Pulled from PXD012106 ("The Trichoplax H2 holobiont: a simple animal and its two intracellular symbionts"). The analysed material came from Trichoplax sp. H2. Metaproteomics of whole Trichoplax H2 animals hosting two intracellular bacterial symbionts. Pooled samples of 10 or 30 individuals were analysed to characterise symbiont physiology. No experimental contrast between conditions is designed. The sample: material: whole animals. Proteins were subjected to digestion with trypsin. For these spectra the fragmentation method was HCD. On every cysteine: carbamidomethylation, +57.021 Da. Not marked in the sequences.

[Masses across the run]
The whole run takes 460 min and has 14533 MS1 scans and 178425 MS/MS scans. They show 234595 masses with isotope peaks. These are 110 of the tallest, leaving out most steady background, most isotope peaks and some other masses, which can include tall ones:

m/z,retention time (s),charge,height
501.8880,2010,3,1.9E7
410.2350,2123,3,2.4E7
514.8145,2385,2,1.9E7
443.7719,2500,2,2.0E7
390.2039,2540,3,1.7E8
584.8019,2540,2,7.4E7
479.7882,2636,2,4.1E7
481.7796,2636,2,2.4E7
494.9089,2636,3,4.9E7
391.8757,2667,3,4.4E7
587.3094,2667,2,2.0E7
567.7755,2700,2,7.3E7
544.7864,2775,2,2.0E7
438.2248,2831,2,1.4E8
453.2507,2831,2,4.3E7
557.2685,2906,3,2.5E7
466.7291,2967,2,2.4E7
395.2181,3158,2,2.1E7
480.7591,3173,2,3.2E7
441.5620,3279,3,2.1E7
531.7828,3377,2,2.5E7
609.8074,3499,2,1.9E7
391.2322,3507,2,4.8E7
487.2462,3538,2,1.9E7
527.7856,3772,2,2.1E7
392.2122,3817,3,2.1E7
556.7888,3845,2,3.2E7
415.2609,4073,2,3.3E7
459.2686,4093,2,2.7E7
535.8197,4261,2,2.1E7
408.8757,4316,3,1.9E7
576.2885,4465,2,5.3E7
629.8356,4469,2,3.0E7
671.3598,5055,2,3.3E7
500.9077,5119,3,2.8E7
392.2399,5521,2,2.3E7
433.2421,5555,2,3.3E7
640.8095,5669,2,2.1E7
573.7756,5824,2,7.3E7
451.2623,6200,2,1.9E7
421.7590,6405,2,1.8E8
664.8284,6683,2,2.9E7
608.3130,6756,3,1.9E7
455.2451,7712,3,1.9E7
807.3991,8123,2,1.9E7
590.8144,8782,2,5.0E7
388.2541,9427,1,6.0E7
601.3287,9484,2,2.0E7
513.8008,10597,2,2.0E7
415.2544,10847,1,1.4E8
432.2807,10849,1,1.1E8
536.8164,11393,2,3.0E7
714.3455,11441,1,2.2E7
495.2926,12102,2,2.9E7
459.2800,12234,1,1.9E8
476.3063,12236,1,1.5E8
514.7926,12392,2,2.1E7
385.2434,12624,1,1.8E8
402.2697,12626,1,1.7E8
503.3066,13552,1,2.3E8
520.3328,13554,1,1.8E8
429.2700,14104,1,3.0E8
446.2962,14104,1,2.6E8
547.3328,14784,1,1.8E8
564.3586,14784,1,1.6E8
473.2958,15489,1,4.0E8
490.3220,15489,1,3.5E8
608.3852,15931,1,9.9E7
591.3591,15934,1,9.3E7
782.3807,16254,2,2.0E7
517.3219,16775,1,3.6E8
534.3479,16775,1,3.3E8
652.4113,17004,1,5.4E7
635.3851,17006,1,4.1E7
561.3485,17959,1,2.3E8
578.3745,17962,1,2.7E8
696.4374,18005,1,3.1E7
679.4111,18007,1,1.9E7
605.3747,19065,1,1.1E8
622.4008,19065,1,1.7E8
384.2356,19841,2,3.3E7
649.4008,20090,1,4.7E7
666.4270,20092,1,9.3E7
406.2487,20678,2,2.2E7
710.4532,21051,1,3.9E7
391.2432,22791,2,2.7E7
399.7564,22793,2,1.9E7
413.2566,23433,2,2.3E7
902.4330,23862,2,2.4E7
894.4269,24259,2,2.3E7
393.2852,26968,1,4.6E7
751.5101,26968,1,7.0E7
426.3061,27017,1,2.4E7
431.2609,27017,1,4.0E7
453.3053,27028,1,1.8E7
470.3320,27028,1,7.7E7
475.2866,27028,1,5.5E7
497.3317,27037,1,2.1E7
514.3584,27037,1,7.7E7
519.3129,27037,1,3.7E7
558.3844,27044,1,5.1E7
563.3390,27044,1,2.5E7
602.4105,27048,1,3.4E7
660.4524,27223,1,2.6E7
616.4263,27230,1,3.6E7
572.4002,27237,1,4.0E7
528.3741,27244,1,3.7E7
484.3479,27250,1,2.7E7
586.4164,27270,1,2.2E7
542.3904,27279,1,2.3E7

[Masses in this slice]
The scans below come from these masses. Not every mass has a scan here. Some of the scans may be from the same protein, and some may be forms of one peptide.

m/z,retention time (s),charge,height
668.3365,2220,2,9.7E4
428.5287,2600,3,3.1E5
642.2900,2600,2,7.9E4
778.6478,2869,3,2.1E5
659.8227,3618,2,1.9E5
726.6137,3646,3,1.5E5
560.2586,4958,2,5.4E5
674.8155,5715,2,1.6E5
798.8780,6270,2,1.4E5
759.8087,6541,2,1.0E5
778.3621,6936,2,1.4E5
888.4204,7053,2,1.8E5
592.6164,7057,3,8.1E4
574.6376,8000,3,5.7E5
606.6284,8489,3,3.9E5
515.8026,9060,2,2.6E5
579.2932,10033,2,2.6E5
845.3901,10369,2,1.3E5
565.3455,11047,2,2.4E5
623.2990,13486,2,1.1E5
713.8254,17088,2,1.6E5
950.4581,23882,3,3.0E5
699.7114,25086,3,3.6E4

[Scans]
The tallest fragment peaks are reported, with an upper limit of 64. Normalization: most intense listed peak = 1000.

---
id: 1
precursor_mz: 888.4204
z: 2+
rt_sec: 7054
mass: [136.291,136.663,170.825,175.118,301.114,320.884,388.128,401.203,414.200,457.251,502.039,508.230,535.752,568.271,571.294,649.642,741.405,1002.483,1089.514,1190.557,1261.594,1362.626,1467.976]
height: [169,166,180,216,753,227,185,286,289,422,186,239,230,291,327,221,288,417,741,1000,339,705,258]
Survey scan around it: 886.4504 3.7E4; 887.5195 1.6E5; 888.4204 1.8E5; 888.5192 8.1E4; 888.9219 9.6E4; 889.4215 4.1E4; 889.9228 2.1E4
Putative peptide: GDQLTATSTCGLNGPQR 99%
From: Uncharacterized protein (TRIADDRAFT_24524, B3RUG1, Trichoplax adhaerens)
Fragment annotation:
175.118,y1
457.251,y4
571.294,y5
741.405,y7
1002.483,y9
1089.514,y10
1190.557,y11
1261.594,y12
1362.626,y13
301.114,b3
414.200,b4
568.271,b6-H2O

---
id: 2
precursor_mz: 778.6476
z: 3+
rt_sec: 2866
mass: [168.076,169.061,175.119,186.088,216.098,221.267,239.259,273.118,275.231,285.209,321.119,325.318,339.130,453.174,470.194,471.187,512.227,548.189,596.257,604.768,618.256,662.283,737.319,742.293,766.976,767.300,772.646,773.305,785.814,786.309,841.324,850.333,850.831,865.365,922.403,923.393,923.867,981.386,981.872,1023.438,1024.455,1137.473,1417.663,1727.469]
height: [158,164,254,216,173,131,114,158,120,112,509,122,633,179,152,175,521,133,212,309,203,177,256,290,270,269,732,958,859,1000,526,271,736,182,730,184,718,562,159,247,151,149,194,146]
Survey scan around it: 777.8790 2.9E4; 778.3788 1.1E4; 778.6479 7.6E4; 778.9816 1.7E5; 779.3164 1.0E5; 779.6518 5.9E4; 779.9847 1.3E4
Putative peptide: QGSTNFESCDANTGQCNCKR 99%
From: Uncharacterized protein (TRIADDRAFT_24524, B3RUG1, Trichoplax adhaerens)
Fragment annotation:
175.119,y1
737.319,y5
865.365,y6
922.403,y7
1023.438,y8
512.227,y8++
1137.473,y9
604.768,y10++
662.283,y11++
742.293,y12++
785.814,y13++
850.333,y14++
923.867,y15++
186.088,b2
273.118,b3
596.257,y10-NH3++
841.324,y14-H2O++
168.076,b2-H2O
169.061,b2-NH3
470.194,b5-H2O
471.187,b5-NH3
618.256,b6-NH3
772.646,precursor-H2O+++
216.098,int. TN
786.309,y13++ isotope

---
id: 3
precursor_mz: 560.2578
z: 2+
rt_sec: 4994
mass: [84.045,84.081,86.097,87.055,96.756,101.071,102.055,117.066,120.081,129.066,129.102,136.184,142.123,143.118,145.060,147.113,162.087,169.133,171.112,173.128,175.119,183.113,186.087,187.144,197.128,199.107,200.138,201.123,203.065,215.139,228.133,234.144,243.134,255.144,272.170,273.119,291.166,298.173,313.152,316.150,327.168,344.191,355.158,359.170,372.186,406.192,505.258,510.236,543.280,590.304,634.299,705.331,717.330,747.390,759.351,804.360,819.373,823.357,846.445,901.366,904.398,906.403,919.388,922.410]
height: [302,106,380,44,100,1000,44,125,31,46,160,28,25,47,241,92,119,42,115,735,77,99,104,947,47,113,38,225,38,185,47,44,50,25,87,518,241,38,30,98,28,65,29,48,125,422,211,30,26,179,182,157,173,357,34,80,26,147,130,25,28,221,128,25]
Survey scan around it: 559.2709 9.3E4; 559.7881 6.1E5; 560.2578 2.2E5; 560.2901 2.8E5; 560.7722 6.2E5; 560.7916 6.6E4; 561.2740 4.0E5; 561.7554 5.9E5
Putative peptide: SLDSPDVCAR 99%
From: Uncharacterized protein (TRIADDRAFT_24524, B3RUG1, Trichoplax adhaerens)
Fragment annotation:
175.119,y1
406.192,y3
505.258,y4
717.330,y6
359.170,y6++
804.360,y7
919.388,y8
201.123,b2
316.150,b3
901.366,y8-H2O
183.113,b2-H2O
173.128,a2
86.097,imm. L/I

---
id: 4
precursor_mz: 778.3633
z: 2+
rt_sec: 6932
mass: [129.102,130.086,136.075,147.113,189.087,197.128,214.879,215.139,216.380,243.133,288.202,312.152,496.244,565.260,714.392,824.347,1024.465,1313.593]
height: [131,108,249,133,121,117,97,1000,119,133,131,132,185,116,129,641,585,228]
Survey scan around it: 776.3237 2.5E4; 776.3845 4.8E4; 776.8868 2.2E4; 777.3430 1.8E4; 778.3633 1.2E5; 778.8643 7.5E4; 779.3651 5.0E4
Putative peptide: EISTTSISSCDEVK 90%
From: Vinculin (TRIADDRAFT_58513, B3S2X0, Trichoplax adhaerens)
Fragment annotation:
147.113,y1
824.347,y7
1024.465,y9
1313.593,y12
243.133,b2
129.102,y1-H2O
130.086,y1-NH3
312.152,b3-H2O
215.139,a2
189.087,int. ST

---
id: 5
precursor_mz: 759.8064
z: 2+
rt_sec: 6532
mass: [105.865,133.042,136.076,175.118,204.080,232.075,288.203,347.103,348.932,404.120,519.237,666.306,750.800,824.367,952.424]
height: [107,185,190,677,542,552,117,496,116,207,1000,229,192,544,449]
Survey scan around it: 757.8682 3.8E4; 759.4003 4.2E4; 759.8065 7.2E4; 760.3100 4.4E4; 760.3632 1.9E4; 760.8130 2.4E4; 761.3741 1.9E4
Putative peptide: CADGYQGTFPSCR 99%
From: Uncharacterized protein (TRIADDRAFT_24524, B3RUG1, Trichoplax adhaerens)
Fragment annotation:
175.118,y1
519.237,y4
666.306,y5
824.367,y7
952.424,y8
232.075,b2
347.103,b3
404.120,b4
133.042,a1
204.080,a2
750.800,precursor-H2O++
136.076,imm. Y

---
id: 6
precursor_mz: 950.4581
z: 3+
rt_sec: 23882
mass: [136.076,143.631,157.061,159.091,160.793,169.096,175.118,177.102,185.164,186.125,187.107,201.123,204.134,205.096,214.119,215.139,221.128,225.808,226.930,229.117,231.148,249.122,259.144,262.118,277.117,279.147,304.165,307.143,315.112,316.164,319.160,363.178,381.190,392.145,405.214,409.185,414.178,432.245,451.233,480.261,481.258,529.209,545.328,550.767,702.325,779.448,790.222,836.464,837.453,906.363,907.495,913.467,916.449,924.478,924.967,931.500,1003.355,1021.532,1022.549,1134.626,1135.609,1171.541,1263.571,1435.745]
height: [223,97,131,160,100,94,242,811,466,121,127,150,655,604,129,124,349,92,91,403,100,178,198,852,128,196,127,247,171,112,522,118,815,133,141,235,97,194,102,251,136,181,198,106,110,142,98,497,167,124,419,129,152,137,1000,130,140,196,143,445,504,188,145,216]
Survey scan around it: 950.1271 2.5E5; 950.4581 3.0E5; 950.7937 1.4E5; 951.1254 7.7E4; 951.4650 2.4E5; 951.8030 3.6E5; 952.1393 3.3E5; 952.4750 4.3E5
Putative peptide: no peptide assigned

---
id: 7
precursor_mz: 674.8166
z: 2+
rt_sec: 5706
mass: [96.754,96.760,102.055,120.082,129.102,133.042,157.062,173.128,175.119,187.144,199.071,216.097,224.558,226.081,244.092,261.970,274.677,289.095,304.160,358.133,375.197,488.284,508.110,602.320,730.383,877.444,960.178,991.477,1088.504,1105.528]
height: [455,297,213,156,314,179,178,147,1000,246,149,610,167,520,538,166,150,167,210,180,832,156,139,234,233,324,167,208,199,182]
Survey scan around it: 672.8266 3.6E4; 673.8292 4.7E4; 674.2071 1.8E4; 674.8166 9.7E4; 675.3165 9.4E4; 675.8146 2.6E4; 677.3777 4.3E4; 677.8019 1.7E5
Putative peptide: NENNFQNIAER 99%
From: Vinculin (TRIADDRAFT_58513, B3S2X0, Trichoplax adhaerens)
Fragment annotation:
175.119,y1
304.160,y2
375.197,y3
488.284,y4
602.320,y5
730.383,y6
877.444,y7
991.477,y8
1105.528,y9
244.092,b2
358.133,b3
1088.504,y9-NH3
226.081,b2-H2O
216.097,a2
102.055,imm. E
120.082,imm. F

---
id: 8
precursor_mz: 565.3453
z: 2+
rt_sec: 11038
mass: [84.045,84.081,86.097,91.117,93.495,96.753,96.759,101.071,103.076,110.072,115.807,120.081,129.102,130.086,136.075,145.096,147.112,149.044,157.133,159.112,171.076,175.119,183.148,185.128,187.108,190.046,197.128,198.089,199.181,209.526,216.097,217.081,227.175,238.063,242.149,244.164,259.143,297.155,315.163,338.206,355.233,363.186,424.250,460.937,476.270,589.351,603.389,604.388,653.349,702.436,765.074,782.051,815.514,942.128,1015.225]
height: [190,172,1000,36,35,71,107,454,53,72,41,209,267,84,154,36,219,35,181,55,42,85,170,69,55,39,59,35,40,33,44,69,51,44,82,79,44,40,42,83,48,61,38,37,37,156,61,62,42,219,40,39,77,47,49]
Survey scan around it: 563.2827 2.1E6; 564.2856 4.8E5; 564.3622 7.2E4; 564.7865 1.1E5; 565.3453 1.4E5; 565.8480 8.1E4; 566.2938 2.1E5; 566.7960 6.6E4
Putative peptide: VSQLIILSEK 99%
From: Vinculin (TRIADDRAFT_58513, B3S2X0, Trichoplax adhaerens)
Fragment annotation:
147.112,y1
363.186,y3
476.270,y4
589.351,y5
702.436,y6
815.514,y7
187.108,b2
315.163,b3
129.102,y1-H2O
130.086,y1-NH3
297.155,b3-H2O
159.112,a2
355.233,int. QLI
84.045,imm. E-H2O
84.081,imm. K-NH3
86.097,imm. L/I
101.071,imm. Q

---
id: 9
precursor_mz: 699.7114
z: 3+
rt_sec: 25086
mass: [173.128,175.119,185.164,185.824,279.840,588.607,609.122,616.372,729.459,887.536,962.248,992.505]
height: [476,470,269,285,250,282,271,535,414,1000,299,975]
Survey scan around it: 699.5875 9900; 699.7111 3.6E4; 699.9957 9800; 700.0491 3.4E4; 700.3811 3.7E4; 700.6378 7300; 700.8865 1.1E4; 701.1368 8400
Putative peptide: ISDTDTLHDVISALQSILR 90%
From: Importin subunit alpha (TRIADDRAFT_56212, B3RXH6, Trichoplax adhaerens)
Fragment annotation:
175.119,y1
616.372,y5
729.459,y6
887.536,y8
992.505,y18++
173.128,a2

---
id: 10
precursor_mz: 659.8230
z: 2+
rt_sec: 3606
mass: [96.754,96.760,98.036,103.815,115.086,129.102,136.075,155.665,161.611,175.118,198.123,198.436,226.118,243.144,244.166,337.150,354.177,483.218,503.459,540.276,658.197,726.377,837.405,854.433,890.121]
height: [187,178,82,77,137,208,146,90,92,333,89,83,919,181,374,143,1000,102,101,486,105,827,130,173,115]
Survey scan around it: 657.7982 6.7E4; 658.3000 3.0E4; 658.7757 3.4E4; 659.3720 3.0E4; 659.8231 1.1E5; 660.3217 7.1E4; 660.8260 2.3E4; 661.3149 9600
Putative peptide: (pyro)-QQPQQPQQEPK 99%
From: Importin subunit alpha (TRIADDRAFT_56212, B3RXH6, Trichoplax adhaerens)
Fragment annotation:
244.166,y2
726.377,y6
854.433,y7
540.276,y9++
337.150,b3
129.102,y1-H2O
837.405,y7-NH3
354.177,int. QPQ
483.218,int. PQQE

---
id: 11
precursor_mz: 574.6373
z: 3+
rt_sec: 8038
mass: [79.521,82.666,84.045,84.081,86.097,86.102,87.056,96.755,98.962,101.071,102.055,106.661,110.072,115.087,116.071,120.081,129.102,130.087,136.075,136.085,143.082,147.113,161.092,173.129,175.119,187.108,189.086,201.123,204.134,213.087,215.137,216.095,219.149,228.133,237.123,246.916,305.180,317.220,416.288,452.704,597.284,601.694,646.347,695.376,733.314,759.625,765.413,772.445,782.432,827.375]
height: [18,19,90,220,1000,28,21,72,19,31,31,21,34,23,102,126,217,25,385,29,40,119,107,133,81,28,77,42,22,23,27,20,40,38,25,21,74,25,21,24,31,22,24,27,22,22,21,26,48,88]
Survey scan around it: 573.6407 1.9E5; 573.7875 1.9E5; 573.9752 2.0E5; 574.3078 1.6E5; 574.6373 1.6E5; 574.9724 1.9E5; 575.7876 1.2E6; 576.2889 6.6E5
Putative peptide: INEKPSIITEYETGK 99%
From: HTH cro/C1-type domain-containing protein (TRIADDRAFT_63634, B3RNH9, Trichoplax adhaerens)
Fragment annotation:
147.113,y1
204.134,y2
305.180,y3
597.284,y5
827.375,y7
228.133,b2
782.432,b7
129.102,y1-H2O
130.087,y1-NH3
187.108,y2-NH3
765.413,b7-NH3
173.129,int. SI-CO
201.123,int. SI
215.137,int. IT
84.045,imm. E-H2O
84.081,imm. K-NH3
86.097,imm. L/I
87.056,imm. N
102.055,imm. E
136.075,imm. Y

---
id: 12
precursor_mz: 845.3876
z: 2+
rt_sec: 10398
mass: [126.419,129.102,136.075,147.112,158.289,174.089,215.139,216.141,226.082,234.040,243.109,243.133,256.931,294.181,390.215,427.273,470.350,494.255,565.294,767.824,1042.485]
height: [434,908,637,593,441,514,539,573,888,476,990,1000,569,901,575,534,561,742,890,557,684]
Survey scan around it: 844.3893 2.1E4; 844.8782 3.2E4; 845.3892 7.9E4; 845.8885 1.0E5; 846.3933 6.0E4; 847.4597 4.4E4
Putative peptide: LENQYENAYAAEFK 90%
From: Importin subunit alpha (TRIADDRAFT_56212, B3RXH6, Trichoplax adhaerens)
Fragment annotation:
147.112,y1
294.181,y2
494.255,y4
565.294,y5
1042.485,y9
243.133,b2
129.102,y1-H2O
215.139,a2
243.109,int. NQ
136.075,imm. Y

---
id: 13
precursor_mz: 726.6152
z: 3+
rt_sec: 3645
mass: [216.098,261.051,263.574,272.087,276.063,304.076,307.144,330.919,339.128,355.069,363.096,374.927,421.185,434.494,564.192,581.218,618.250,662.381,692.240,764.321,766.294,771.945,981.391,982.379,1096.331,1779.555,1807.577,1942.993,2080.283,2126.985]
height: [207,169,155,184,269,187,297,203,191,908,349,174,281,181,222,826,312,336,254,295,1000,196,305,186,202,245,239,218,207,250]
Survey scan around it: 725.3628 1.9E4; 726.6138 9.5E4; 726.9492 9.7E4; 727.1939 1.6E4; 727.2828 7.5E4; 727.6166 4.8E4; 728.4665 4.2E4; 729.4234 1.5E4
Compared with scan 2, the neutral mass is about 156.10 Da lighter. Shifted by that mass: that scan's y5 to 581.218 (y4 here), y7 to 766.294 (y6 here), y9 to 981.391 (y8 here).
Putative peptide: QGSTNFESCDANTGQCNCK 90%
From: Uncharacterized protein (TRIADDRAFT_24524, B3RUG1, Trichoplax adhaerens)
Fragment annotation:
307.144,y2
421.185,y3
581.218,y4
766.294,y6
981.391,y8
764.321,b7
564.192,y4-NH3
692.240,y5-NH3
618.250,b6-NH3
216.098,int. TN
276.063,int. CD
363.096,int. SCD

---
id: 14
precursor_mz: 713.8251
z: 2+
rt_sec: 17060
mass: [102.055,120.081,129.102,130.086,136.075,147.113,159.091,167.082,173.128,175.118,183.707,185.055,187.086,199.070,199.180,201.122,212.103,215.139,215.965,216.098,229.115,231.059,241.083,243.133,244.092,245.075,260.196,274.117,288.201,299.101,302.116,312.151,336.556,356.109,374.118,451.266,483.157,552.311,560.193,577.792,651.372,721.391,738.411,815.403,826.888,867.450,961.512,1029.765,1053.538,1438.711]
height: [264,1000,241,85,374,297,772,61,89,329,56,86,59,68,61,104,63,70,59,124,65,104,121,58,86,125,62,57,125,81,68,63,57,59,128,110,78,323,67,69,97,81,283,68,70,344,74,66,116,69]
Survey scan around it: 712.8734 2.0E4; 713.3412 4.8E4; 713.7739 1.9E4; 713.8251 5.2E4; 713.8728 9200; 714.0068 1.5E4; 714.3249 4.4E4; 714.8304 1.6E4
Putative peptide: (ac)-SEDWESVTYLR 99%
From: HTH cro/C1-type domain-containing protein (TRIADDRAFT_63634, B3RNH9, Trichoplax adhaerens)
Fragment annotation:
175.118,y1
288.201,y2
451.266,y3
552.311,y4
651.372,y5
738.411,y6
867.450,y7
1053.538,y8
374.118,b3
560.193,b4
721.391,y6-NH3
241.083,b2-H2O
356.109,b3-H2O
102.055,a1
173.128,int. VT-CO
201.122,int. VT
245.075,int. ED
136.075,imm. Y
159.091,imm. W

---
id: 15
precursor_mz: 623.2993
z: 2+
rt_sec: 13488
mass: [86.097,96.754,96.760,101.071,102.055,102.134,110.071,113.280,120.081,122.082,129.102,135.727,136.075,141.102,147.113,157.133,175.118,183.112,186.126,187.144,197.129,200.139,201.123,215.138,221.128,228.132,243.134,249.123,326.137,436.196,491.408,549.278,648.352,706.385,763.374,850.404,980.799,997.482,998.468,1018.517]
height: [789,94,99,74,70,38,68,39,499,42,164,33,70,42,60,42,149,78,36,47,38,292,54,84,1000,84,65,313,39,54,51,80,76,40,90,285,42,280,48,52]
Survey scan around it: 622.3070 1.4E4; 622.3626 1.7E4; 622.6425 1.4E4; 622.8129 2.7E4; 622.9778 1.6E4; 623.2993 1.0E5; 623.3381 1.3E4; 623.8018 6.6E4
Putative peptide: TFFSDVICTR 99%
From: Uncharacterized protein (TRIADDRAFT_24524, B3RUG1, Trichoplax adhaerens)
Fragment annotation:
175.118,y1
436.196,y3
549.278,y4
648.352,y5
763.374,y6
850.404,y7
997.482,y8
249.123,b2
221.128,a2
86.097,imm. L/I
120.081,imm. F

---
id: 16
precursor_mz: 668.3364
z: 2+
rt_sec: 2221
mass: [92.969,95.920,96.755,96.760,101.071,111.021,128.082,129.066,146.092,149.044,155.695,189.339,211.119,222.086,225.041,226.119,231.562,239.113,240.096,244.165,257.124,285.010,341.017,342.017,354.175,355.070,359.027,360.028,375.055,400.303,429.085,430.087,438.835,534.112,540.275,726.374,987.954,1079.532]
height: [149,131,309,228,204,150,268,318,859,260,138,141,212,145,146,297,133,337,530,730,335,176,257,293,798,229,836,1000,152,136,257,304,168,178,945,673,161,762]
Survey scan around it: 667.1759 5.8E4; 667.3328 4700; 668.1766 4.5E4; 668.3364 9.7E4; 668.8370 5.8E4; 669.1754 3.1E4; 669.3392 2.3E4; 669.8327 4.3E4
Compared with scan 10, the neutral mass is about 17.03 Da heavier. Recurring here: that scan's y2, y6 and y9++. Shifted by that mass: scan 10's b3 to 354.175.
Putative peptide: QQPQQPQQEPK 90%
From: Importin subunit alpha (TRIADDRAFT_56212, B3RXH6, Trichoplax adhaerens)
Fragment annotation:
244.165,y2
726.374,y6
1079.532,y9
540.275,y9++
257.124,b2
354.175,b3
239.113,b2-H2O
240.096,b2-NH3
101.071,a1

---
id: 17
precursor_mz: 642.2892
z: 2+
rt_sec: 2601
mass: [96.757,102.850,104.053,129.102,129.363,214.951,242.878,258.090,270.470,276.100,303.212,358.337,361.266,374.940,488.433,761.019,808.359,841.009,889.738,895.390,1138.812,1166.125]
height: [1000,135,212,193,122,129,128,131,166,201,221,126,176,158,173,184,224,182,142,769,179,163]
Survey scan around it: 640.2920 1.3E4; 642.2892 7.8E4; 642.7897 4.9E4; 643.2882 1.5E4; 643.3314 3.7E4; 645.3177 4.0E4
Putative peptide: MGSLSTECDRK 90%
From: Uncharacterized protein (TRIADDRAFT_24524, B3RUG1, Trichoplax adhaerens)
Fragment annotation:
303.212,y2
808.359,y6
895.390,y7
276.100,b3
129.102,y1-H2O
258.090,b3-H2O
104.053,imm. M

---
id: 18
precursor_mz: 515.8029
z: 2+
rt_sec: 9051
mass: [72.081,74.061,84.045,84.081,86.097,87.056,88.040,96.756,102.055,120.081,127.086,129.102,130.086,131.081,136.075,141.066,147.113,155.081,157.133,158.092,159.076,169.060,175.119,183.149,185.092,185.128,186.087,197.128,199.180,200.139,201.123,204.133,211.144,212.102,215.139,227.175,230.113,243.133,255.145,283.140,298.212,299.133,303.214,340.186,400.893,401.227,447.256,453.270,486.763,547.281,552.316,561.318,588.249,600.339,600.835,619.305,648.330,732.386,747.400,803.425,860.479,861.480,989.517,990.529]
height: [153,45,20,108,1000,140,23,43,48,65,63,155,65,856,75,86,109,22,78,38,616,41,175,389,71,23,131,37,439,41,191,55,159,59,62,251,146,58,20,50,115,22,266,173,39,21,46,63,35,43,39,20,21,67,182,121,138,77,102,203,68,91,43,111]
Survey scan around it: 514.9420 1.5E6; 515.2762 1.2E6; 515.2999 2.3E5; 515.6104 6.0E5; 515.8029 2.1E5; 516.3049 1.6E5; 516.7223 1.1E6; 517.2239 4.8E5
Putative peptide: LLALGDSGVGK at M+1 85%; other 15%
From: a variant or close relative of GTP-binding protein o-rab1 (TRIADDRAFT_49844, B3RKM7, Trichoplax adhaerens)
Fragment annotation:
147.113,y1
204.133,y2
447.256,y5
619.305,y7
732.386,y8
803.425,y9
227.175,b2
298.212,b3
129.102,y1-H2O
130.086,y1-NH3
199.180,a2
72.081,imm. V
84.081,imm. K-NH3
86.097,imm. L/I
88.040,imm. D
Probably co-isolated: SAANPIEIVTEDKR [z=3] - b2 159.076, y1 175.119, b3 230.113, y2 303.214, y4 547.281, y5 648.330, y6 747.400, y7 860.479

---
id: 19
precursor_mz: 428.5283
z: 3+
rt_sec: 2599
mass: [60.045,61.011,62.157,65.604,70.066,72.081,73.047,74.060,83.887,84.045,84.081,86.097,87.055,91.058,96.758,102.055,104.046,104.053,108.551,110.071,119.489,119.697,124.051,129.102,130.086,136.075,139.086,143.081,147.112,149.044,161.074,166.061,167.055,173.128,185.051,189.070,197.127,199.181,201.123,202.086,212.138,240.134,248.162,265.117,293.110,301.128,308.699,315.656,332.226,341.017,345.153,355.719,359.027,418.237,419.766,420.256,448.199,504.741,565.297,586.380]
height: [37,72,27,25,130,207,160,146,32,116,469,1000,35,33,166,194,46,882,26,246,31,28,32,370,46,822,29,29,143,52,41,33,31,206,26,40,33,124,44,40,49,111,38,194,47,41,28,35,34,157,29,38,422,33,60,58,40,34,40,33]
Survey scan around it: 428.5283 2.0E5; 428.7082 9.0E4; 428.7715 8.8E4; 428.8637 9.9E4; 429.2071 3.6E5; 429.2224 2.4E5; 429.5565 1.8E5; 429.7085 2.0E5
Putative peptide: MGSLSTECDRK 80%; other 20%
From: Uncharacterized protein (TRIADDRAFT_24524, B3RUG1, Trichoplax adhaerens), if the peptide is right
Fragment annotation:
147.112,y1
74.060,y1++
418.237,y3
448.199,y7++
504.741,y8++
189.070,b2
129.102,y1-H2O
130.086,y1-NH3
345.153,y5-H2O++
161.074,a2
60.045,imm. S
84.045,imm. E-H2O
84.081,imm. K-NH3
86.097,imm. L/I
102.055,imm. E
104.053,imm. M

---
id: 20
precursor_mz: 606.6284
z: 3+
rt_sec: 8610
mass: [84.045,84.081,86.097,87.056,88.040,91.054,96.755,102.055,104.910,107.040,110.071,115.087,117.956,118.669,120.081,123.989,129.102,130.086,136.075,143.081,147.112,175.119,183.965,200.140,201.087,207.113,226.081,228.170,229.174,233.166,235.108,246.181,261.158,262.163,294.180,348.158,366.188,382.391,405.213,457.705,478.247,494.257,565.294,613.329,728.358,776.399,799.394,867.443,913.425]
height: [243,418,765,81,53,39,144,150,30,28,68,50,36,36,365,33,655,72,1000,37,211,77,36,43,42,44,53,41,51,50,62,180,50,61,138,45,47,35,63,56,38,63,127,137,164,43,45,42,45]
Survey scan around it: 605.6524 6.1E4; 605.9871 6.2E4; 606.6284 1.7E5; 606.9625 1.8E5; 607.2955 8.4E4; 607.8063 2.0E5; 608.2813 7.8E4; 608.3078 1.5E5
Relative to scan 12, this peptide measures about 128.10 Da heavier. Shared peaks include scan 12's y1, y2, y4 and y5.
Putative peptide: KLENQYENAYAAEFK 99%
From: Importin subunit alpha (TRIADDRAFT_56212, B3RXH6, Trichoplax adhaerens)
Fragment annotation:
147.112,y1
294.180,y2
494.257,y4
565.294,y5
728.358,y6
799.394,y7
913.425,y8
613.329,b5
776.399,b6
129.102,y1-H2O
130.086,y1-NH3
405.213,y3-H2O
115.087,int. AA-CO
143.081,int. AA
201.087,int. AE
207.113,int. AY-CO
235.108,int. AY
84.045,imm. E-H2O
84.081,imm. K-NH3
86.097,imm. L/I
87.056,imm. N
102.055,imm. E
120.081,imm. F
136.075,imm. Y

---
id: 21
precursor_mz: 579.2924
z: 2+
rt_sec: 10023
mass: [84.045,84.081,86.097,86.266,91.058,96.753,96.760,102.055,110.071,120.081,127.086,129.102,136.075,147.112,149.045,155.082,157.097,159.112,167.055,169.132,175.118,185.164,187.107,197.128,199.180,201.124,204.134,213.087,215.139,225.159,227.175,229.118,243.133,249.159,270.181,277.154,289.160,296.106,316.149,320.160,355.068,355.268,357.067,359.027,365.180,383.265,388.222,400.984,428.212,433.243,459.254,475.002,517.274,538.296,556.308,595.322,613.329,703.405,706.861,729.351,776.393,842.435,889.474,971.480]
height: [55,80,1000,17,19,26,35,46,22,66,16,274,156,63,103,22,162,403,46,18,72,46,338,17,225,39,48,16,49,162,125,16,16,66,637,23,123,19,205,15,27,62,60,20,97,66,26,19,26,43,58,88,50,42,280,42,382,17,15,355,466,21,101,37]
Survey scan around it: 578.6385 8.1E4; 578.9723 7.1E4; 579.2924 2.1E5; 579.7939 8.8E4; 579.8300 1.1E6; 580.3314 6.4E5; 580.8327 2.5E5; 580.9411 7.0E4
Putative peptide: SVELPDLDNR 99%
From: Vinculin (TRIADDRAFT_58513, B3S2X0, Trichoplax adhaerens)
Fragment annotation:
175.118,y1
289.160,y2
517.274,y4
729.351,y6
365.180,y6++
842.435,y7
971.480,y8
187.107,b2
316.149,b3
159.112,a2
84.045,imm. E-H2O
86.097,imm. L/I
102.055,imm. E

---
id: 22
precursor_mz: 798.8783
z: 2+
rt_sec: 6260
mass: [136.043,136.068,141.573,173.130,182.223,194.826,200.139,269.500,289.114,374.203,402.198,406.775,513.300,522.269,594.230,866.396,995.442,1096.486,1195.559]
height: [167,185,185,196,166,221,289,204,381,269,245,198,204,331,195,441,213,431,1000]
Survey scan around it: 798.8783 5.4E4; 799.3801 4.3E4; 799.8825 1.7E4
Putative peptide: SSNIVTETNEPYSR 90%
From: Vinculin (TRIADDRAFT_58513, B3S2X0, Trichoplax adhaerens)
Fragment annotation:
522.269,y4
866.396,y7
995.442,y8
1096.486,y9
1195.559,y10
289.114,b3
402.198,b4
374.203,a4

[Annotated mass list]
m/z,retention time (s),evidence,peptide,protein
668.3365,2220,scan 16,QQPQQPQQEPK,Importin subunit alpha (B3RXH6)
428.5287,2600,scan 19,MGSLSTECDRK (uncertain),"Uncharacterized protein (B3RUG1), if the peptide is right"
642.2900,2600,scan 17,MGSLSTECDRK,Uncharacterized protein (B3RUG1)
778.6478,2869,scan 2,QGSTNFESCDANTGQCNCKR,Uncharacterized protein (B3RUG1)
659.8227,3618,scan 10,(pyro)-QQPQQPQQEPK,Importin subunit alpha (B3RXH6)
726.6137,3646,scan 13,QGSTNFESCDANTGQCNCK,Uncharacterized protein (B3RUG1)
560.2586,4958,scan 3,SLDSPDVCAR,Uncharacterized protein (B3RUG1)
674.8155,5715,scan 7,NENNFQNIAER,Vinculin (B3S2X0)
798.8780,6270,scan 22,SSNIVTETNEPYSR,Vinculin (B3S2X0)
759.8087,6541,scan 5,CADGYQGTFPSCR,Uncharacterized protein (B3RUG1)
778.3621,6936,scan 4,EISTTSISSCDEVK,Vinculin (B3S2X0)
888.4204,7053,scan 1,GDQLTATSTCGLNGPQR,Uncharacterized protein (B3RUG1)
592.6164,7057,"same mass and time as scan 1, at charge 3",GDQLTATSTCGLNGPQR,Uncharacterized protein (B3RUG1)
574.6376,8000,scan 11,INEKPSIITEYETGK,HTH cro/C1-type domain-containing protein (B3RNH9)
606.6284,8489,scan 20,KLENQYENAYAAEFK,Importin subunit alpha (B3RXH6)
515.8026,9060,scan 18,LLALGDSGVGK at M+1,a variant or close relative of GTP-binding protein o-rab1 (B3RKM7)
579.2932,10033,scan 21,SVELPDLDNR,Vinculin (B3S2X0)
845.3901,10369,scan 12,LENQYENAYAAEFK,Importin subunit alpha (B3RXH6)
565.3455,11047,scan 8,VSQLIILSEK,Vinculin (B3S2X0)
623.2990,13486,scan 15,TFFSDVICTR,Uncharacterized protein (B3RUG1)
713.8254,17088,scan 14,(ac)-SEDWESVTYLR,HTH cro/C1-type domain-containing protein (B3RNH9)
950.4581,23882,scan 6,unknown,-
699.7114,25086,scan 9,ISDTDTLHDVISALQSILR,Importin subunit alpha (B3RXH6)

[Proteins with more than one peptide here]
- Scans 1, 2, 3, 5, 13, 15 and 17: 7 peptides of Uncharacterized protein (TRIADDRAFT_24524, B3RUG1, Trichoplax adhaerens). These scans cover residues 45-61, 178-187, 386-395, 799-818, 1106-1116 and 1134-1146 of its 1161 residues. Scan 19 may belong here too.
- Scans 4, 7, 8, 21 and 22: 5 peptides of Vinculin (TRIADDRAFT_58513, B3S2X0, Trichoplax adhaerens). These scans cover residues 32-41, 407-417, 545-554, 1009-1022 and 1267-1280 of its 1855 residues.
- Scans 9, 10, 12, 16 and 20: 4 peptides of Importin subunit alpha (TRIADDRAFT_56212, B3RXH6, Trichoplax adhaerens). These scans cover residues 430-448, 455-469 and 508-518 of its 533 residues.
- Scans 11 and 14: 2 peptides of HTH cro/C1-type domain-containing protein (TRIADDRAFT_63634, B3RNH9, Trichoplax adhaerens). These scans cover residues 2-12 and 98-112 of its 140 residues.